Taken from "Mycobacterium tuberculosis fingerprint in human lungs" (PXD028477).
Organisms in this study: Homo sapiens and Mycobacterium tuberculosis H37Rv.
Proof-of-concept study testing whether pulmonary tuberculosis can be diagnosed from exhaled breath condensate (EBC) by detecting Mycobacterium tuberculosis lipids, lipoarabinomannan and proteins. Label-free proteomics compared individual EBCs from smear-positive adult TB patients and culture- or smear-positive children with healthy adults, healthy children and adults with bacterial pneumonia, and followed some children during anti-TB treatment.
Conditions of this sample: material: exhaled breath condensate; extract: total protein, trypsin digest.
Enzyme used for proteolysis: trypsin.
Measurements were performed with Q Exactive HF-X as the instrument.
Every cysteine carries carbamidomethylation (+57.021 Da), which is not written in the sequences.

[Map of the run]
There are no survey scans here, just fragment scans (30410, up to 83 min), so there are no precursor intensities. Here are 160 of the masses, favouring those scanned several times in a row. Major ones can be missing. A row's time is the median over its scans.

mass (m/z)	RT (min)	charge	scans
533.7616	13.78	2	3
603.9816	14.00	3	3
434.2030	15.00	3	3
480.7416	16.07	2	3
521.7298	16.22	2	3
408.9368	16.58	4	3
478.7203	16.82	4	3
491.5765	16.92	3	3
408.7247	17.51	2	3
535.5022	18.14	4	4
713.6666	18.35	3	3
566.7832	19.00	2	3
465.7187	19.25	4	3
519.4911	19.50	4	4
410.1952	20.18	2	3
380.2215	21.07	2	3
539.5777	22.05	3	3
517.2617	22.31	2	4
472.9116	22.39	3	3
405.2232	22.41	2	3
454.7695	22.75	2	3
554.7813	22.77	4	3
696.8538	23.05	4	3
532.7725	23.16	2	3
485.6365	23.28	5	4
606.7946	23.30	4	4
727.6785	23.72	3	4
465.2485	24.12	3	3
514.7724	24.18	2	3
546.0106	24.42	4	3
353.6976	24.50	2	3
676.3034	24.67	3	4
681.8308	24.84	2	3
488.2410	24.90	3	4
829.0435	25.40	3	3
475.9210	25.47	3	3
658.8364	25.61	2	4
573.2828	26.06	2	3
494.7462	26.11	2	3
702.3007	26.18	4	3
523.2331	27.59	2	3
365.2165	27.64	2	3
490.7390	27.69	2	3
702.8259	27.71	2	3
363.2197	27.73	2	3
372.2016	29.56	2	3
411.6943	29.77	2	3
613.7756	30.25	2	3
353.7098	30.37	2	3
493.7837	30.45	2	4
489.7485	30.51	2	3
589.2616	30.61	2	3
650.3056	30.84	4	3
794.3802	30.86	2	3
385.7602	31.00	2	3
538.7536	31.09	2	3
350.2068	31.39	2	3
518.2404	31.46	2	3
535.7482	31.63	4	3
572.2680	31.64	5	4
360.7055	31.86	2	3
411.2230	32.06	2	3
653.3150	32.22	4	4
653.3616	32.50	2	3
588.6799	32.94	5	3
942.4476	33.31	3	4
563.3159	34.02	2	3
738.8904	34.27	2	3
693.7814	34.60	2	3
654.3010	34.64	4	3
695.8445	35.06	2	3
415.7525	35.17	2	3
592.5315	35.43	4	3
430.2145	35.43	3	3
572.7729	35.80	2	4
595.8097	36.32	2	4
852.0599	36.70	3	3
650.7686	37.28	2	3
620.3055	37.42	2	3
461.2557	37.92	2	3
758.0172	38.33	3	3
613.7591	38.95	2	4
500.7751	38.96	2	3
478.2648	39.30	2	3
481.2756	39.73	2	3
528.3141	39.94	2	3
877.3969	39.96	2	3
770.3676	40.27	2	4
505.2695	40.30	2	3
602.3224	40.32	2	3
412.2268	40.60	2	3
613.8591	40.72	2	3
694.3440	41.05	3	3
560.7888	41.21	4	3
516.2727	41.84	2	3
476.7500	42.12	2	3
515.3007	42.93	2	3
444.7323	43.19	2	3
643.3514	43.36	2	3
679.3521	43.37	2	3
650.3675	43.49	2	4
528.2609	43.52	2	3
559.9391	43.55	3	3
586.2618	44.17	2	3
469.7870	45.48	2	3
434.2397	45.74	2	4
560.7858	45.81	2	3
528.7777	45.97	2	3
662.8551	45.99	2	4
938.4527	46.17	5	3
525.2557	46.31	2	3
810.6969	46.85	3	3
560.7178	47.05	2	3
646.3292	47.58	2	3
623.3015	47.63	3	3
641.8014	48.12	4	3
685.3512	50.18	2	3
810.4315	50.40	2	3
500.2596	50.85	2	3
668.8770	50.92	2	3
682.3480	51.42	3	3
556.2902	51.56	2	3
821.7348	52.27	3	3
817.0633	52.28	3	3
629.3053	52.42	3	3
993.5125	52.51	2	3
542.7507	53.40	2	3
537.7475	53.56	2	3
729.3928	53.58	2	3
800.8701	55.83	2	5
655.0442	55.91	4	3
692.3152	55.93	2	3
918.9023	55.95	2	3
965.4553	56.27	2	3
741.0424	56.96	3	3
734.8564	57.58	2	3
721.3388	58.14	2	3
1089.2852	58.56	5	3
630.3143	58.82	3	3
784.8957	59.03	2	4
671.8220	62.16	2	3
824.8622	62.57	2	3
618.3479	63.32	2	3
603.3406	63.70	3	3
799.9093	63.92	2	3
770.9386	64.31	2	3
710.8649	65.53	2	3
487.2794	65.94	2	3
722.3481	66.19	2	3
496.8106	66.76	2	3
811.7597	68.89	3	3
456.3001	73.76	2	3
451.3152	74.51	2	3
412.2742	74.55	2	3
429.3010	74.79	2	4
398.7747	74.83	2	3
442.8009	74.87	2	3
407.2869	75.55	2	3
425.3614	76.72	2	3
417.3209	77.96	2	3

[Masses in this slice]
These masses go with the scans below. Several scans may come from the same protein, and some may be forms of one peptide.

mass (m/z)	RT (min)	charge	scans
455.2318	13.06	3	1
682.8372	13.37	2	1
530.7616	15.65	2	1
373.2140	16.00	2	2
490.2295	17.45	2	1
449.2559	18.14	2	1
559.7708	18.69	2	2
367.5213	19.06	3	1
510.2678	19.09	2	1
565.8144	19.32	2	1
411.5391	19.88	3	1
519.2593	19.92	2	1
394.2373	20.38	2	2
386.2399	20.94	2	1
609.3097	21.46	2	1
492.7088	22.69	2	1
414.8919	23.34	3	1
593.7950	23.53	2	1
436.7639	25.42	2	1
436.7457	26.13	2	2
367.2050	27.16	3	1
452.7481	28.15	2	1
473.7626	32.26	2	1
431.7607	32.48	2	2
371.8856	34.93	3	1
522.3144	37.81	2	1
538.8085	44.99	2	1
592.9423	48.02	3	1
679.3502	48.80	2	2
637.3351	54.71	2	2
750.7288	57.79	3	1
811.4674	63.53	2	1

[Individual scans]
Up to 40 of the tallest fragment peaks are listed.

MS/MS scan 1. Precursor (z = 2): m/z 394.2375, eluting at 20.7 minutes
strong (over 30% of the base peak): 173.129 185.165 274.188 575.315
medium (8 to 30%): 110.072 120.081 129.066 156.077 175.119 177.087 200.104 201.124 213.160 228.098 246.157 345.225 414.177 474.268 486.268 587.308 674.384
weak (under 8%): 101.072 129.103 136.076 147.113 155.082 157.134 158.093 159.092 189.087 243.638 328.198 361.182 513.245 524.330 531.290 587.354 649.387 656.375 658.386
Putative peptide: LVTEGIR [high]
Peak labels: {"158.093": "y1-NH3", "173.129": "internal VT-CO", "175.119": "y1", "185.165": "a2", "201.124": "internal VT", "213.160": "b2", "328.198": "y3-NH3", "345.225": "y3", "474.268": "y4", "575.315": "y5", "656.375": "y6-H2O", "674.384": "y6"}

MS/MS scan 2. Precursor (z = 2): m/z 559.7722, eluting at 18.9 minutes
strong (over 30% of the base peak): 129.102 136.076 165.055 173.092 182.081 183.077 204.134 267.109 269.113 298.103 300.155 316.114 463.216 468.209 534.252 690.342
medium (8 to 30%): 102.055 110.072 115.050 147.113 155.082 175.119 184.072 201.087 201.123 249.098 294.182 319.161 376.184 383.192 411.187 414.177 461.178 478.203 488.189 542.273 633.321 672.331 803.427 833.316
Putative peptide: EADLGVASGN[Deamidated]GK [very high]
Peak labels: {"102.055": "a1", "129.102": "y1-H2O", "147.113": "y1", "173.092": "a2", "183.077": "b2-H2O", "201.087": "b2", "204.134": "y2", "298.103": "b3-H2O", "300.155": "internal ADL", "316.114": "b3", "319.161": "y3", "376.184": "y4", "411.187": "b4-H2O", "463.216": "y5", "468.209": "b5-H2O", "534.252": "y6", "633.321": "y7", "672.331": "y8-H2O", "690.342": "y8", "803.427": "y9"}

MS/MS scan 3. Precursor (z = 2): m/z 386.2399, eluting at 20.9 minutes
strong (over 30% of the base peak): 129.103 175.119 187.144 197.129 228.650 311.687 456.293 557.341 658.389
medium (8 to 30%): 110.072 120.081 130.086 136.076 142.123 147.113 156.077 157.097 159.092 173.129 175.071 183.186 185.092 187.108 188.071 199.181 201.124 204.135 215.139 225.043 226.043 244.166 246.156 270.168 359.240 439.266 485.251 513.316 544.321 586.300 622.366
Putative peptide: ITTPIAR [high]
Peak labels: {"175.119": "y1", "187.144": "a2", "197.129": "b2-H2O", "215.139": "b2", "228.650": "y4(2+)", "246.156": "y2", "270.168": "y5-H2O(2+)", "359.240": "y3", "439.266": "y4-NH3", "456.293": "y4", "557.341": "y5", "658.389": "y6"}

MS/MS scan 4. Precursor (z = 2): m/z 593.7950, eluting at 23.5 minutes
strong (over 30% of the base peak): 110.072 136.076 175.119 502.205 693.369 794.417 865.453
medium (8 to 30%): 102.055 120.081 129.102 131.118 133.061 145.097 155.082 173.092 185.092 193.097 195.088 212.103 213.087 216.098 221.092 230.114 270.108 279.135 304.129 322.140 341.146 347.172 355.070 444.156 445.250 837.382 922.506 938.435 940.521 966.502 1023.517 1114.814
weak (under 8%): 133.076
Putative peptide: YGTATTFAQAR [very high]
Peak labels: {"120.081": "F immonium", "136.076": "Y immonium", "145.097": "internal TA-CO", "155.082": "internal TA-H2O", "173.092": "internal TA", "175.119": "y1", "193.097": "a2", "212.103": "internal GTA-H2O", "221.092": "b2", "230.114": "internal GTA", "304.129": "b3-H2O", "322.140": "b3", "347.172": "internal FAQ", "445.250": "y4", "693.369": "y6", "794.417": "y7", "865.453": "y8", "966.502": "y9", "1023.517": "y10"}

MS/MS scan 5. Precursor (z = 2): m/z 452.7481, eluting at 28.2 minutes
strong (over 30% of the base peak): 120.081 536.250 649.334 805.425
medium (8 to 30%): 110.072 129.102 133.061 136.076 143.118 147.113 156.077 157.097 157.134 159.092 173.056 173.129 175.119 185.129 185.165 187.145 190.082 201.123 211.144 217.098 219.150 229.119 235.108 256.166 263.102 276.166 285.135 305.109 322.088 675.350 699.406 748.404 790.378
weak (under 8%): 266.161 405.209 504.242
Putative peptide: VGVLMETR [very high]
Peak labels: {"129.102": "a2", "157.097": "b2", "175.119": "y1", "256.166": "b3", "276.166": "y2", "405.209": "y3", "536.250": "y4", "649.334": "y5", "748.404": "y6", "805.425": "y7"}

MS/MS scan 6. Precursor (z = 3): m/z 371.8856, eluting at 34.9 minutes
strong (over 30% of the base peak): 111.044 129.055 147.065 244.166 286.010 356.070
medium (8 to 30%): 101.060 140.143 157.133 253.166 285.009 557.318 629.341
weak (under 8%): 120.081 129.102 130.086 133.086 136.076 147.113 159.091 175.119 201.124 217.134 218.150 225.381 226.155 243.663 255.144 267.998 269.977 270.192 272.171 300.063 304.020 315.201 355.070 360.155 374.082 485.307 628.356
Putative peptide: LRPFDLGAPK [high]
Peak labels: {"120.081": "F immonium", "129.102": "y1-H2O", "130.086": "y1-NH3", "147.113": "y1", "175.119": "b3-H2O(2+)", "226.155": "y2-H2O", "244.166": "y2", "253.166": "b2-NH3", "270.192": "b2", "315.201": "y3", "485.307": "y5", "629.341": "b5"}

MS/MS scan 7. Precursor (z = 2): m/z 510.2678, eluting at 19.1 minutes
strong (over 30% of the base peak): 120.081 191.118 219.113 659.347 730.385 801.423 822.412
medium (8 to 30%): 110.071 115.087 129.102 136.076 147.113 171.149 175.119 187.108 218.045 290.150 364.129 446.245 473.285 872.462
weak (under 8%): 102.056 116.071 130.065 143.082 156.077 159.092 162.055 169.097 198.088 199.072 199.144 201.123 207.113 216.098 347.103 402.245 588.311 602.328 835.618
Putative peptide: FAAAGEAVQR [very high]
Peak labels: {"102.056": "E immonium", "115.087": "internal AA-CO", "120.081": "F immonium", "143.082": "internal AA", "175.119": "y1", "191.118": "a2", "219.113": "b2", "290.150": "b3", "402.245": "y3", "473.285": "y4", "602.328": "y5", "659.347": "y6", "730.385": "y7", "801.423": "y8", "872.462": "y9"}

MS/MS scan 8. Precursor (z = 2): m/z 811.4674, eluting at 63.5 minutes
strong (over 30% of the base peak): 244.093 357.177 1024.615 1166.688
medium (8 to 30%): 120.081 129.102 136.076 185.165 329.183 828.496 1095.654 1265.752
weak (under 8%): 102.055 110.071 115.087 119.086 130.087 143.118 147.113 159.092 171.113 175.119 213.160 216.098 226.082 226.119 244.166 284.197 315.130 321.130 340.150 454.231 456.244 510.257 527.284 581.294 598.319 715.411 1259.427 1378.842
Putative peptide: NELVAAPVLNAELLR [very high]
Peak labels: {"102.055": "E immonium", "143.118": "internal VA-CO", "171.113": "internal VA", "175.119": "y1", "185.165": "internal LV-CO", "213.160": "internal LV", "216.098": "a2", "226.082": "b2-H2O", "244.093": "b2", "284.197": "internal LVA", "315.130": "internal NAE", "329.183": "a3", "340.150": "b3-NH3", "357.177": "b3", "456.244": "b4", "510.257": "b5-NH3", "527.284": "b5", "581.294": "b6-NH3", "598.319": "b6", "715.411": "y6", "828.496": "y7", "1024.615": "y9", "1095.654": "y10", "1166.688": "y11", "1265.752": "y12", "1378.842": "y13"}

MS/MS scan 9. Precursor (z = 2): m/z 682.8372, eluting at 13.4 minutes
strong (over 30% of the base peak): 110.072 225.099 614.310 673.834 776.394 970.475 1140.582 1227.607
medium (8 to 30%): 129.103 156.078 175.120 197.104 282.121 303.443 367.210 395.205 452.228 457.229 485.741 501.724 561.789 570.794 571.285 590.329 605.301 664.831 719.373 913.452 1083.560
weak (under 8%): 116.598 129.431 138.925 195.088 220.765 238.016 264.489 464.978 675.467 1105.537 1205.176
Putative peptide: HSGIGHGQ[Deamidated]ASSAVR [very high]
Peak labels: {"110.072": "H immonium", "175.120": "y1", "195.088": "internal GH", "197.104": "a2", "225.099": "b2", "282.121": "b3", "367.210": "a4", "395.205": "b4", "452.228": "b5", "457.229": "y9(2+)", "485.741": "y10(2+)", "501.724": "b11-H2O(2+)", "561.789": "y12-H2O(2+)", "570.794": "y12(2+)", "590.329": "y6", "605.301": "y13-H2O(2+)", "614.310": "y13(2+)", "673.834": "prec-H2O(2+)", "719.373": "y7", "776.394": "y8", "913.452": "y9", "970.475": "y10", "1083.560": "y11", "1140.582": "y12", "1227.607": "y13"}

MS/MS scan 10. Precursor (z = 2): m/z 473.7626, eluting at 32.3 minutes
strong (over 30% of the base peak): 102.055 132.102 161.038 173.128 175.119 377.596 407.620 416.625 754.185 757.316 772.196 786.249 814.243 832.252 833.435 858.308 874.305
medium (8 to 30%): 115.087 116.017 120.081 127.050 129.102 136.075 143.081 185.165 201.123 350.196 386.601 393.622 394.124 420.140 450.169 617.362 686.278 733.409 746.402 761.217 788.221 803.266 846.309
Putative peptide: LSELDTLR [high]
Peak labels: {"102.055": "E immonium", "173.128": "a2", "175.119": "y1", "201.123": "b2", "617.362": "y5", "746.402": "y6", "833.435": "y7"}

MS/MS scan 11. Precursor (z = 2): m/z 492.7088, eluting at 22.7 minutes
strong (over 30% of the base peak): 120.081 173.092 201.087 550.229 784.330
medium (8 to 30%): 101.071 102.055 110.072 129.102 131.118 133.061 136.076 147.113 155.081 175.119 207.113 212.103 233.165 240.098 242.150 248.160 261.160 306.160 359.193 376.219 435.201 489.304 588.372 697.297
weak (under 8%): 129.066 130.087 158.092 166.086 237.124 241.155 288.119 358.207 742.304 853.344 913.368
Putative peptide: AESFDEMR [very high]
Peak labels: {"102.055": "E immonium", "120.081": "F immonium", "158.092": "y1-NH3", "173.092": "a2", "175.119": "y1", "201.087": "b2", "288.119": "b3", "306.160": "y2", "435.201": "y3", "550.229": "y4", "697.297": "y5", "784.330": "y6", "913.368": "y7"}

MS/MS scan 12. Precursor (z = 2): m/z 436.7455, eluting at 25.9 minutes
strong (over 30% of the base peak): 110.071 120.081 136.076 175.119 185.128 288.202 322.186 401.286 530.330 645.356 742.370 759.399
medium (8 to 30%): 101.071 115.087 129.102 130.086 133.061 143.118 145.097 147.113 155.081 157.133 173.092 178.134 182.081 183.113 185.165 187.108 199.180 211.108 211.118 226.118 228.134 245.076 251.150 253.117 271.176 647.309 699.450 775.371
Putative peptide: LNDEIIR [very high]
Peak labels: {"175.119": "y1", "211.108": "b2-NH3", "228.134": "b2", "245.076": "internal DE", "271.176": "y2-NH3", "288.202": "y2", "401.286": "y3", "530.330": "y4", "645.356": "y5", "742.370": "y6-NH3", "759.399": "y6"}

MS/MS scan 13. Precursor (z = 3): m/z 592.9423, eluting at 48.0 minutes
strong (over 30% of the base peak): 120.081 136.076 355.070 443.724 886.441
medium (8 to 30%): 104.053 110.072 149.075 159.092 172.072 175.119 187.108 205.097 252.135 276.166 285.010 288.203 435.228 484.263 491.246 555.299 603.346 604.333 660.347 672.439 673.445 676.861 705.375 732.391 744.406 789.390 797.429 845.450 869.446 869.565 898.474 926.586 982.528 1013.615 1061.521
Putative peptide: MQDNWGFTELAAHTR [high]
Peak labels: {"104.053": "M immonium", "110.072": "H immonium", "120.081": "F immonium", "159.092": "W immonium", "175.119": "y1", "276.166": "y2", "484.263": "y4", "555.299": "y5", "797.429": "y7", "898.474": "y8"}
Another precursor seems to contribute: FGYGPATTLHELTVDR, 3+, precursor 592.97. Ions: b2 205.097, y5 603.346, y6 732.391, y7 869.446, y8 982.528

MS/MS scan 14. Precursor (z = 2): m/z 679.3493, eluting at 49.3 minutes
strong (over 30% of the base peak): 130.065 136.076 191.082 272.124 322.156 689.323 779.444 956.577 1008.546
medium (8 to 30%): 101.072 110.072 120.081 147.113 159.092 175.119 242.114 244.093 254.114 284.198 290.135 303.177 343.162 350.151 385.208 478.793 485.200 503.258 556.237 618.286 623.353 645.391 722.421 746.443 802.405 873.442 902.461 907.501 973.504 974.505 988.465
Putative peptide: YWTQGVTFVTR [very high]
Peak labels: {"101.072": "Q immonium", "120.081": "F immonium", "136.076": "Y immonium", "159.092": "W immonium", "175.119": "y1", "303.177": "y5-H2O(2+)", "322.156": "a2", "350.151": "b2", "623.353": "y5", "722.421": "y6", "779.444": "y7", "907.501": "y8", "1008.546": "y9"}

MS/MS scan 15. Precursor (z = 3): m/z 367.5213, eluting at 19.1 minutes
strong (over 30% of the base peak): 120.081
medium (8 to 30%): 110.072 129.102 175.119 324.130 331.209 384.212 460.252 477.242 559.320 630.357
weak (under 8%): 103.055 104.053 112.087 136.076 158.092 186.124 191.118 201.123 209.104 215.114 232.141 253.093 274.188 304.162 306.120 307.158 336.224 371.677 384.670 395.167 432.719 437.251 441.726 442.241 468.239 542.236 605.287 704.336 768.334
Putative peptide: FADHAVEVGR [very high]
Peak labels: {"110.072": "H immonium", "112.087": "R-NH3 immonium", "120.081": "F immonium", "158.092": "y1-NH3", "175.119": "y1", "191.118": "a2", "209.104": "internal HA", "215.114": "y2-NH3", "232.141": "y2", "253.093": "internal DH", "324.130": "internal ADH", "331.209": "y3", "384.212": "y7(2+)", "395.167": "internal ADHA", "432.719": "y8-H2O(2+)", "441.726": "y8(2+)", "442.241": "y4-H2O", "460.252": "y4", "468.239": "y9-H2O(2+)", "477.242": "y9(2+)", "542.236": "b5", "559.320": "y5", "630.357": "y6"}

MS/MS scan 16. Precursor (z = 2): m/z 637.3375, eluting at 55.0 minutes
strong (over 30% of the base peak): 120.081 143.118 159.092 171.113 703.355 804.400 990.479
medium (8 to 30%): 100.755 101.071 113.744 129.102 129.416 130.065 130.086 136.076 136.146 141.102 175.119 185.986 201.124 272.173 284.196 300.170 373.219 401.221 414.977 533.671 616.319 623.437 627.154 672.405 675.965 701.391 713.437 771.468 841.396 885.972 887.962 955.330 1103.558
Putative peptide: AVLWTSGWTPR [very high]
Peak labels: {"143.118": "a2", "159.092": "W immonium", "171.113": "b2", "175.119": "y1", "272.173": "y2", "284.196": "b3", "300.170": "internal LW", "373.219": "y3", "401.221": "internal LWT", "616.319": "y5", "703.355": "y6", "804.400": "y7", "990.479": "y8", "1103.558": "y9"}

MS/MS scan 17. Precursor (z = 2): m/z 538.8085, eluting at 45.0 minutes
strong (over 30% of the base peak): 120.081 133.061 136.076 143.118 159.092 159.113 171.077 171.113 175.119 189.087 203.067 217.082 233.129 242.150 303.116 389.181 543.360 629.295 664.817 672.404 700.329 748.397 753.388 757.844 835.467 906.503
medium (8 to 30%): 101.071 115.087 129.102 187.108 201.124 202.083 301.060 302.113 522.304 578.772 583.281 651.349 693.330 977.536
Putative peptide: VAAYELLAAR [very high]
Peak labels: {"136.076": "Y immonium", "143.118": "a2", "171.113": "b2", "175.119": "y1", "242.150": "b3", "543.360": "y5", "672.404": "y6", "835.467": "y7", "906.503": "y8", "977.536": "y9"}

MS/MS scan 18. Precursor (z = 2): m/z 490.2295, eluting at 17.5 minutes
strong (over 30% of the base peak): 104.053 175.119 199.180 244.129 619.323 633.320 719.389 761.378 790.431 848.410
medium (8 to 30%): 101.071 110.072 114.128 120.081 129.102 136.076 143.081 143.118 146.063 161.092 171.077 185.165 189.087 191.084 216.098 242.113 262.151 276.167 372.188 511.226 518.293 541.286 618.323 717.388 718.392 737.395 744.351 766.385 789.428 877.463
Putative peptide: MSQDELTR [very high]
Peak labels: {"101.071": "Q immonium", "104.053": "M immonium", "175.119": "y1", "191.084": "a2", "276.167": "y2", "372.188": "y6-H2O(2+)", "518.293": "y4", "633.320": "y5", "744.351": "y6-NH3", "761.378": "y6", "848.410": "y7"}

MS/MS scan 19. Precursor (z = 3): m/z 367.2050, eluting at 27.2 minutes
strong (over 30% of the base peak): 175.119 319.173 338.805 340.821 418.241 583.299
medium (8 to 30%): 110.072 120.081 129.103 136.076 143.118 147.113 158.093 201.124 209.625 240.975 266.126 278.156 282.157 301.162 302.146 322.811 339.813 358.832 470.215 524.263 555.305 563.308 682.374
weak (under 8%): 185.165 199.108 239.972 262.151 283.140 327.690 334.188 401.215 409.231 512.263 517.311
Putative peptide: AGHFGLVVGSR [very high]
Peak labels: {"110.072": "H immonium", "120.081": "F immonium", "158.093": "y1-NH3", "175.119": "y1", "209.625": "y4(2+)", "262.151": "y2", "266.126": "b3", "301.162": "y3-H2O", "302.146": "y3-NH3", "319.173": "y3", "401.215": "y4-NH3", "409.231": "y8-NH3(2+)", "418.241": "y4", "470.215": "b5", "517.311": "y5", "555.305": "a6", "583.299": "b6", "682.374": "b7"}

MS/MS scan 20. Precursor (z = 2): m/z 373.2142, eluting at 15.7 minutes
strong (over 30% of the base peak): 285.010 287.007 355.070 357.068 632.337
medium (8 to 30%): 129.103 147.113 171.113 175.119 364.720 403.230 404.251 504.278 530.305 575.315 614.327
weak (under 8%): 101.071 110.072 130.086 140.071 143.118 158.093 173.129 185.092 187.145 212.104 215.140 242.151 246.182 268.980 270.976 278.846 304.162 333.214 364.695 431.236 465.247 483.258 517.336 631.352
Putative peptide: LGATVER [very high]
Peak labels: {"143.118": "a2", "158.093": "y1-NH3", "171.113": "b2", "175.119": "y1", "242.151": "b3", "304.162": "y2", "403.230": "y3", "504.278": "y4", "575.315": "y5", "614.327": "y6-H2O", "632.337": "y6"}

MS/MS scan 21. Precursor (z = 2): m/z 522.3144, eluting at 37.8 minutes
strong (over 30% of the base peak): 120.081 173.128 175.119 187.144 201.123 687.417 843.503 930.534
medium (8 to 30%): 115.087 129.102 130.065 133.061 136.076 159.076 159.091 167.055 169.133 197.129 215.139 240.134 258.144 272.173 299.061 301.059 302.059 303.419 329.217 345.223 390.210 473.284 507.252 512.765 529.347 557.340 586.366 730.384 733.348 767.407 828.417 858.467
Putative peptide: ISGVTLQGIR [very high]
Peak labels: {"173.128": "a2", "175.119": "y1", "187.144": "internal TL-CO", "197.129": "internal TL-H2O", "201.123": "b2", "215.139": "internal TL", "240.134": "b3-H2O", "258.144": "b3", "345.223": "y3", "473.284": "y4", "586.366": "y5", "687.417": "y6", "843.503": "y8", "930.534": "y9"}

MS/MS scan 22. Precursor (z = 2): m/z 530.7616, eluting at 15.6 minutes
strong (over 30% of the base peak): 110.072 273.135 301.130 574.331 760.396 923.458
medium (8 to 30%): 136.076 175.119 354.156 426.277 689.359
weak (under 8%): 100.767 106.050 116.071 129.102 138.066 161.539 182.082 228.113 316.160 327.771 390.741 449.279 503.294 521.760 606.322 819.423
Putative peptide: HYADAGISAR [very high]
Peak labels: {"110.072": "H immonium", "136.076": "Y immonium", "175.119": "y1", "273.135": "a2", "301.130": "b2", "316.160": "y3-NH3", "354.156": "b3-H2O", "503.294": "y5", "521.760": "prec-H2O(2+)", "574.331": "y6", "689.359": "y7", "760.396": "y8", "923.458": "y9"}

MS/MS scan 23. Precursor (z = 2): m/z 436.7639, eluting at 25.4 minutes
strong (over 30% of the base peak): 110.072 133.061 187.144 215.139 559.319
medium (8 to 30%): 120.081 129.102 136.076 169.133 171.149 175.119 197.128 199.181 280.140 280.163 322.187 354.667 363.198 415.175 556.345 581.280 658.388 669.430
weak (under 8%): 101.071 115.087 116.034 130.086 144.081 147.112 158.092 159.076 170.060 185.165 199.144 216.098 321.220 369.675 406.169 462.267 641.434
Putative peptide: TLVPVSTR [very high]
Peak labels: {"158.092": "y1-NH3", "175.119": "y1", "187.144": "a2", "197.128": "b2-H2O", "215.139": "b2", "280.163": "y5(2+)", "363.198": "y3", "462.267": "y4", "559.319": "y5", "658.388": "y6"}

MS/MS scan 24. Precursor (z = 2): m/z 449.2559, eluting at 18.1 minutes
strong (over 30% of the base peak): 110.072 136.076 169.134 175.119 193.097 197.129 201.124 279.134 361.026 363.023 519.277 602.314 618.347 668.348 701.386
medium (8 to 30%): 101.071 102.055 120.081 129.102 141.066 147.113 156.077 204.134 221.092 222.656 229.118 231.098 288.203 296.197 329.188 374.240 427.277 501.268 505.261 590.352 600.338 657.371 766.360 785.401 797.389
Putative peptide: PVVPTAEGK [very high]
Peak labels: {"102.055": "E immonium", "129.102": "y1-H2O", "147.113": "y1", "169.134": "a2", "197.129": "b2", "204.134": "y2", "296.197": "b3", "505.261": "y5", "602.314": "y6", "701.386": "y7"}

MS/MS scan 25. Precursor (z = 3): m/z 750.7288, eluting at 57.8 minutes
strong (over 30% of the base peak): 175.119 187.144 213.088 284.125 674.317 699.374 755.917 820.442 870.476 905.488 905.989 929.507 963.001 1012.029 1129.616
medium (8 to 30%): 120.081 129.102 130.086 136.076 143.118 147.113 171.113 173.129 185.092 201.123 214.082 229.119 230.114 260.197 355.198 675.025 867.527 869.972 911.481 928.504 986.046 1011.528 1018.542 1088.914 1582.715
Putative peptide: IDPDAVELPAWYRPNPGLAR [high]
Peak labels: {"136.076": "Y immonium", "175.119": "y1", "201.123": "a2", "229.119": "b2", "284.125": "internal PDA", "699.374": "y12(2+)", "755.917": "y13(2+)", "820.442": "y14(2+)", "869.972": "y15(2+)", "905.488": "y16(2+)", "905.989": "y16(2+) iso1", "963.001": "y17(2+)", "1011.528": "y18(2+)", "1012.029": "y18(2+) iso1"}

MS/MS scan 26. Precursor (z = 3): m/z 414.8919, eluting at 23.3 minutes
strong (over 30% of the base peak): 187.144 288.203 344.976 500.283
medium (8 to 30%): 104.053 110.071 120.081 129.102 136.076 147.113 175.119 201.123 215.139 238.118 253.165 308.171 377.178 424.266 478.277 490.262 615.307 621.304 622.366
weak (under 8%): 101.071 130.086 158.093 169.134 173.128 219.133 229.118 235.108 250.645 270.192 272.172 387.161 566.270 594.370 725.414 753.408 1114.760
Putative peptide: LRPGPTMISDR [very high]
Peak labels: {"104.053": "M immonium", "158.093": "y1-NH3", "175.119": "y1", "253.165": "b2-NH3", "270.192": "b2", "377.178": "y3", "424.266": "b4", "490.262": "y4", "594.370": "a6", "621.304": "y5", "622.366": "b6", "725.414": "a7", "753.408": "b7"}

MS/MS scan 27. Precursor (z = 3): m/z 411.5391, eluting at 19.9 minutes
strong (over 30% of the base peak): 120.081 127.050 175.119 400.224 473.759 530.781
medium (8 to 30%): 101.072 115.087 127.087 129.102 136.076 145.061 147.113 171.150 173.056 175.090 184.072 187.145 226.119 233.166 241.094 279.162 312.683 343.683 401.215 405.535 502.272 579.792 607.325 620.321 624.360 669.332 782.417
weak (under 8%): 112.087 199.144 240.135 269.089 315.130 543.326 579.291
Putative peptide: GDGGFIERPER [very high]
Peak labels: {"112.087": "R-NH3 immonium", "120.081": "F immonium", "145.061": "a2", "173.056": "b2", "175.119": "y1", "269.089": "b4-H2O", "279.162": "y4(2+)", "343.683": "y5(2+)", "400.224": "y6(2+)", "401.215": "y3", "405.535": "prec-H2O(3+)", "473.759": "y7(2+)", "502.272": "y8(2+)", "530.781": "y9(2+)", "579.291": "y10-H2O(2+)", "579.792": "y10-H2O(2+) iso1", "669.332": "y5-NH3", "782.417": "y6-NH3"}

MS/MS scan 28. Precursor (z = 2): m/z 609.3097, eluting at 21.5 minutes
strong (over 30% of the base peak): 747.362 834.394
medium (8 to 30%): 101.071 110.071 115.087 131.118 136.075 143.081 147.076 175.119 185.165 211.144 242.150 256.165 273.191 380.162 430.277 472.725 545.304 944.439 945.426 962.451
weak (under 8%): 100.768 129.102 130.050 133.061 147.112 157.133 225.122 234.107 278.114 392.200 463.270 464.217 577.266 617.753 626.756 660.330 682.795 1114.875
Putative peptide: AALQSSDDAALR [very high]
Peak labels: {"101.071": "Q immonium", "115.087": "a2", "143.081": "b2", "175.119": "y1", "242.150": "internal LQ", "256.165": "b3", "430.277": "y4", "472.725": "y9-H2O(2+)", "545.304": "y5", "660.330": "y6", "747.362": "y7", "834.394": "y8", "944.439": "y9-H2O", "945.426": "y9-NH3", "962.451": "y9"}

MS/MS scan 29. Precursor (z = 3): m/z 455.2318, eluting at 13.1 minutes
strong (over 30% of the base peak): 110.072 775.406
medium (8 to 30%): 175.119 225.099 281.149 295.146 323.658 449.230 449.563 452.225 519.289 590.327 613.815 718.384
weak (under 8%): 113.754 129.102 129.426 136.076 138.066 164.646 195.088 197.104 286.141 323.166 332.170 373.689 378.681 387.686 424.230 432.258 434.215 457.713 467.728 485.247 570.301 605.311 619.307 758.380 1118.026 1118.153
Against scan 9, the neutral mass is about 0.99 Da lighter. The peaks in common include that scan's b2, b5, y1 and y6. Shifted by that mass, divided by the ion's charge: scan 9's y7 to 718.384, y8 to 775.406, y10(2+) to 485.247, y12(2+) to 570.301, y13(2+) to 613.815.
Putative peptide: HSGIGHGQASSAVR [very high]
Peak labels: {"110.072": "H immonium", "175.119": "y1", "195.088": "internal GH", "197.104": "a2", "225.099": "b2", "286.141": "b6-H2O(2+)", "295.146": "b6(2+)", "323.658": "b7(2+)", "378.681": "b8-H2O(2+)", "387.686": "b8(2+)", "424.230": "a5", "432.258": "y4", "434.215": "b5-H2O", "449.230": "prec-H2O(3+)", "449.563": "prec-H2O(3+) iso1", "452.225": "b5", "457.713": "b10-H2O(2+)", "485.247": "y10(2+)", "519.289": "y5", "570.301": "y12(2+)", "590.327": "y6", "613.815": "y13(2+)", "718.384": "y7", "758.380": "y8-NH3", "775.406": "y8"}

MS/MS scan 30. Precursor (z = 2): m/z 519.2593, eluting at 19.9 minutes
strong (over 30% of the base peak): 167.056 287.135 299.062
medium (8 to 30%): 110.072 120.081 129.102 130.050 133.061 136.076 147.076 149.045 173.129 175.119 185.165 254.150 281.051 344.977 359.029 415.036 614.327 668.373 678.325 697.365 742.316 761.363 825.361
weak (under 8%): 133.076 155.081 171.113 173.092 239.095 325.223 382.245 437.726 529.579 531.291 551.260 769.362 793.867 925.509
Putative peptide: VLM[Oxidation]M[Oxidation]ELNR [high]
Peak labels: {"175.119": "y1", "185.165": "a2", "531.291": "y4", "614.327": "y5-CH4SO", "678.325": "y5", "761.363": "y6-CH4SO", "825.361": "y6"}

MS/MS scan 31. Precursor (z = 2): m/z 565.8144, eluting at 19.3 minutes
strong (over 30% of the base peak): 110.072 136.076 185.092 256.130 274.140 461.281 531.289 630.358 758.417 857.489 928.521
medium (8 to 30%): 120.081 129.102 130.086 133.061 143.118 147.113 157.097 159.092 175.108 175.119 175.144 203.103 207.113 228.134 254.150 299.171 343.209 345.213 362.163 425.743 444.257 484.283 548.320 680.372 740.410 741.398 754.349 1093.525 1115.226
Putative peptide: TTAVQVSTPAR [very high]
Peak labels: {"175.108": "a2", "175.119": "y1", "185.092": "b2-H2O", "203.103": "b2", "228.134": "internal VQ", "256.130": "b3-H2O", "274.140": "b3", "299.171": "internal AVQ", "343.209": "y3", "444.257": "y4", "531.289": "y5", "630.358": "y6", "740.410": "y7-H2O", "758.417": "y7", "857.489": "y8", "928.521": "y9"}

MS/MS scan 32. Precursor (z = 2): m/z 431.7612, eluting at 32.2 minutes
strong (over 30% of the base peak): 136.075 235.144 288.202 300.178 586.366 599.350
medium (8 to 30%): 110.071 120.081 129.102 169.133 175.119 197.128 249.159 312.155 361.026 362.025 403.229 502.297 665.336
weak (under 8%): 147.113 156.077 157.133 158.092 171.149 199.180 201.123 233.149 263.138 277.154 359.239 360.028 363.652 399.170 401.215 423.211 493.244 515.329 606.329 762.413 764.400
Putative peptide: YIAGVLAR [high]
Peak labels: {"136.075": "Y immonium", "158.092": "y1-NH3", "175.119": "y1", "249.159": "a2", "277.154": "b2", "359.239": "y3", "515.329": "y5", "586.366": "y6", "599.350": "b6-H2O"}

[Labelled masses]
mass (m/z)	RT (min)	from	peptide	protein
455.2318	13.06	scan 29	HSGIGHGQASSAVR	FLG
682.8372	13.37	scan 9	HSGIGHGQ[Deamidated]ASSAVR	FLG
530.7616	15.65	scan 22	HYADAGISAR	pgi
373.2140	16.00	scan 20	LGATVER	carB
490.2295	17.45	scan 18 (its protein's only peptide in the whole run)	MSQDELTR	dsbF (rests on one peptide)
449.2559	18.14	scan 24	PVVPTAEGK	qcrA
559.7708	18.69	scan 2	EADLGVASGN[Deamidated]GK	ispG
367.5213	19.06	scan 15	FADHAVEVGR	phoU1
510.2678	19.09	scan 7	FAAAGEAVQR	recN
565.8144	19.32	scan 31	TTAVQVSTPAR	csm6
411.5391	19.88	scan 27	GDGGFIERPER	pgsA1
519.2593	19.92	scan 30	VLM[Oxidation]M[Oxidation]ELNR	nuoD
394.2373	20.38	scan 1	LVTEGIR	nuoD
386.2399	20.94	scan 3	ITTPIAR	pgsA1
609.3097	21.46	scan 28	AALQSSDDAALR	recN
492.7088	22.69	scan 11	AESFDEMR	bfr
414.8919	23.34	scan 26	LRPGPTMISDR	nuoD
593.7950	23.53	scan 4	YGTATTFAQAR	carB
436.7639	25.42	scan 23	TLVPVSTR	tgs1
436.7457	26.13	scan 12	LNDEIIR	csm6
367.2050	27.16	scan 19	AGHFGLVVGSR	Possible bifunctional enzyme long-chain acyl-CoA synthase and lipase (O33185)
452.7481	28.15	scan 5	VGVLMETR	Possible bifunctional enzyme long-chain acyl-CoA synthase and lipase (O33185)
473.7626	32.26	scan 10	LSELDTLR	recN
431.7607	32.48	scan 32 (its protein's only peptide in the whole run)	YIAGVLAR	dnaG (rests on one peptide)
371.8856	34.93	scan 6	LRPFDLGAPK	tgs1
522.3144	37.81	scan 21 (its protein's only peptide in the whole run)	ISGVTLQGIR	cydA (rests on one peptide)
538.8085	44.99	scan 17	VAAYELLAAR	ispG
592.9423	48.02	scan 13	MQDNWGFTELAAHTR	bfr
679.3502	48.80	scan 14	YWTQGVTFVTR	nuoD
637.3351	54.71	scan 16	AVLWTSGWTPR	qcrA
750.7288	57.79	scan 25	IDPDAVELPAWYRPNPGLAR	Possible bifunctional enzyme long-chain acyl-CoA synthase and lipase (O33185)
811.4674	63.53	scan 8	NELVAAPVLNAELLR	carB

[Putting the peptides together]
- Scans 1, 14, 26 and 30: 4 peptides of NADH-quinone oxidoreductase subunit D (nuoD, P9WJH5). These scans cover residues 87-97, 133-140, 312-322 and 361-367 of its 440 residues.
- Scans 2 and 17: 2 peptides of 4-hydroxy-3-methylbut-2-en-1-yl diphosphate synthase (flavodoxin) (ispG, P9WKG3). These scans cover residues 199-208 and 325-336 of its 387 residues.
- Scans 3 and 27: 2 peptides of Phosphatidylinositol phosphate synthase (pgsA1, P9WPG7). These scans cover residues 15-21 and 145-155 of its 217 residues.
- Scans 4, 8 and 20: 3 peptides of Carbamoyl phosphate synthase large chain (carB, P9WPK3). These scans cover residues 447-453, 476-490 and 706-716 of its 1115 residues.
- Scans 5, 19 and 25: 3 peptides of Possible bifunctional enzyme long-chain acyl-CoA synthase and lipase (Rv1683, O33185). These scans cover residues 336-346, 501-508 and 592-611 of its 999 residues.
- Scans 6 and 23: 2 peptides of Probable diacyglycerol O-acyltransferase tgs1 (tgs1, P9WKC9). These scans cover residues 61-70 and 282-289 of its 463 residues.
- Scans 7, 10 and 28: 3 peptides of DNA repair protein RecN (recN, P9WHI7). These scans cover residues 156-165, 224-231 and 263-274 of its 587 residues.
- Scans 11 and 13: 2 peptides of Bacterioferritin BfrA (bfr, P9WPQ9). These scans cover residues 31-53 of its 159 residues.
- Scans 12 and 31: 2 peptides of CRISPR system endoribonuclease Csm6 (csm6, P71635). These scans cover residues 126-136 and 401-407 of its 415 residues.
- Scans 16 and 24: 2 peptides of Cytochrome bc1 complex Rieske iron-sulfur subunit (qcrA, P9WH23). These scans cover residues 233-241 and 243-253 of its 429 residues.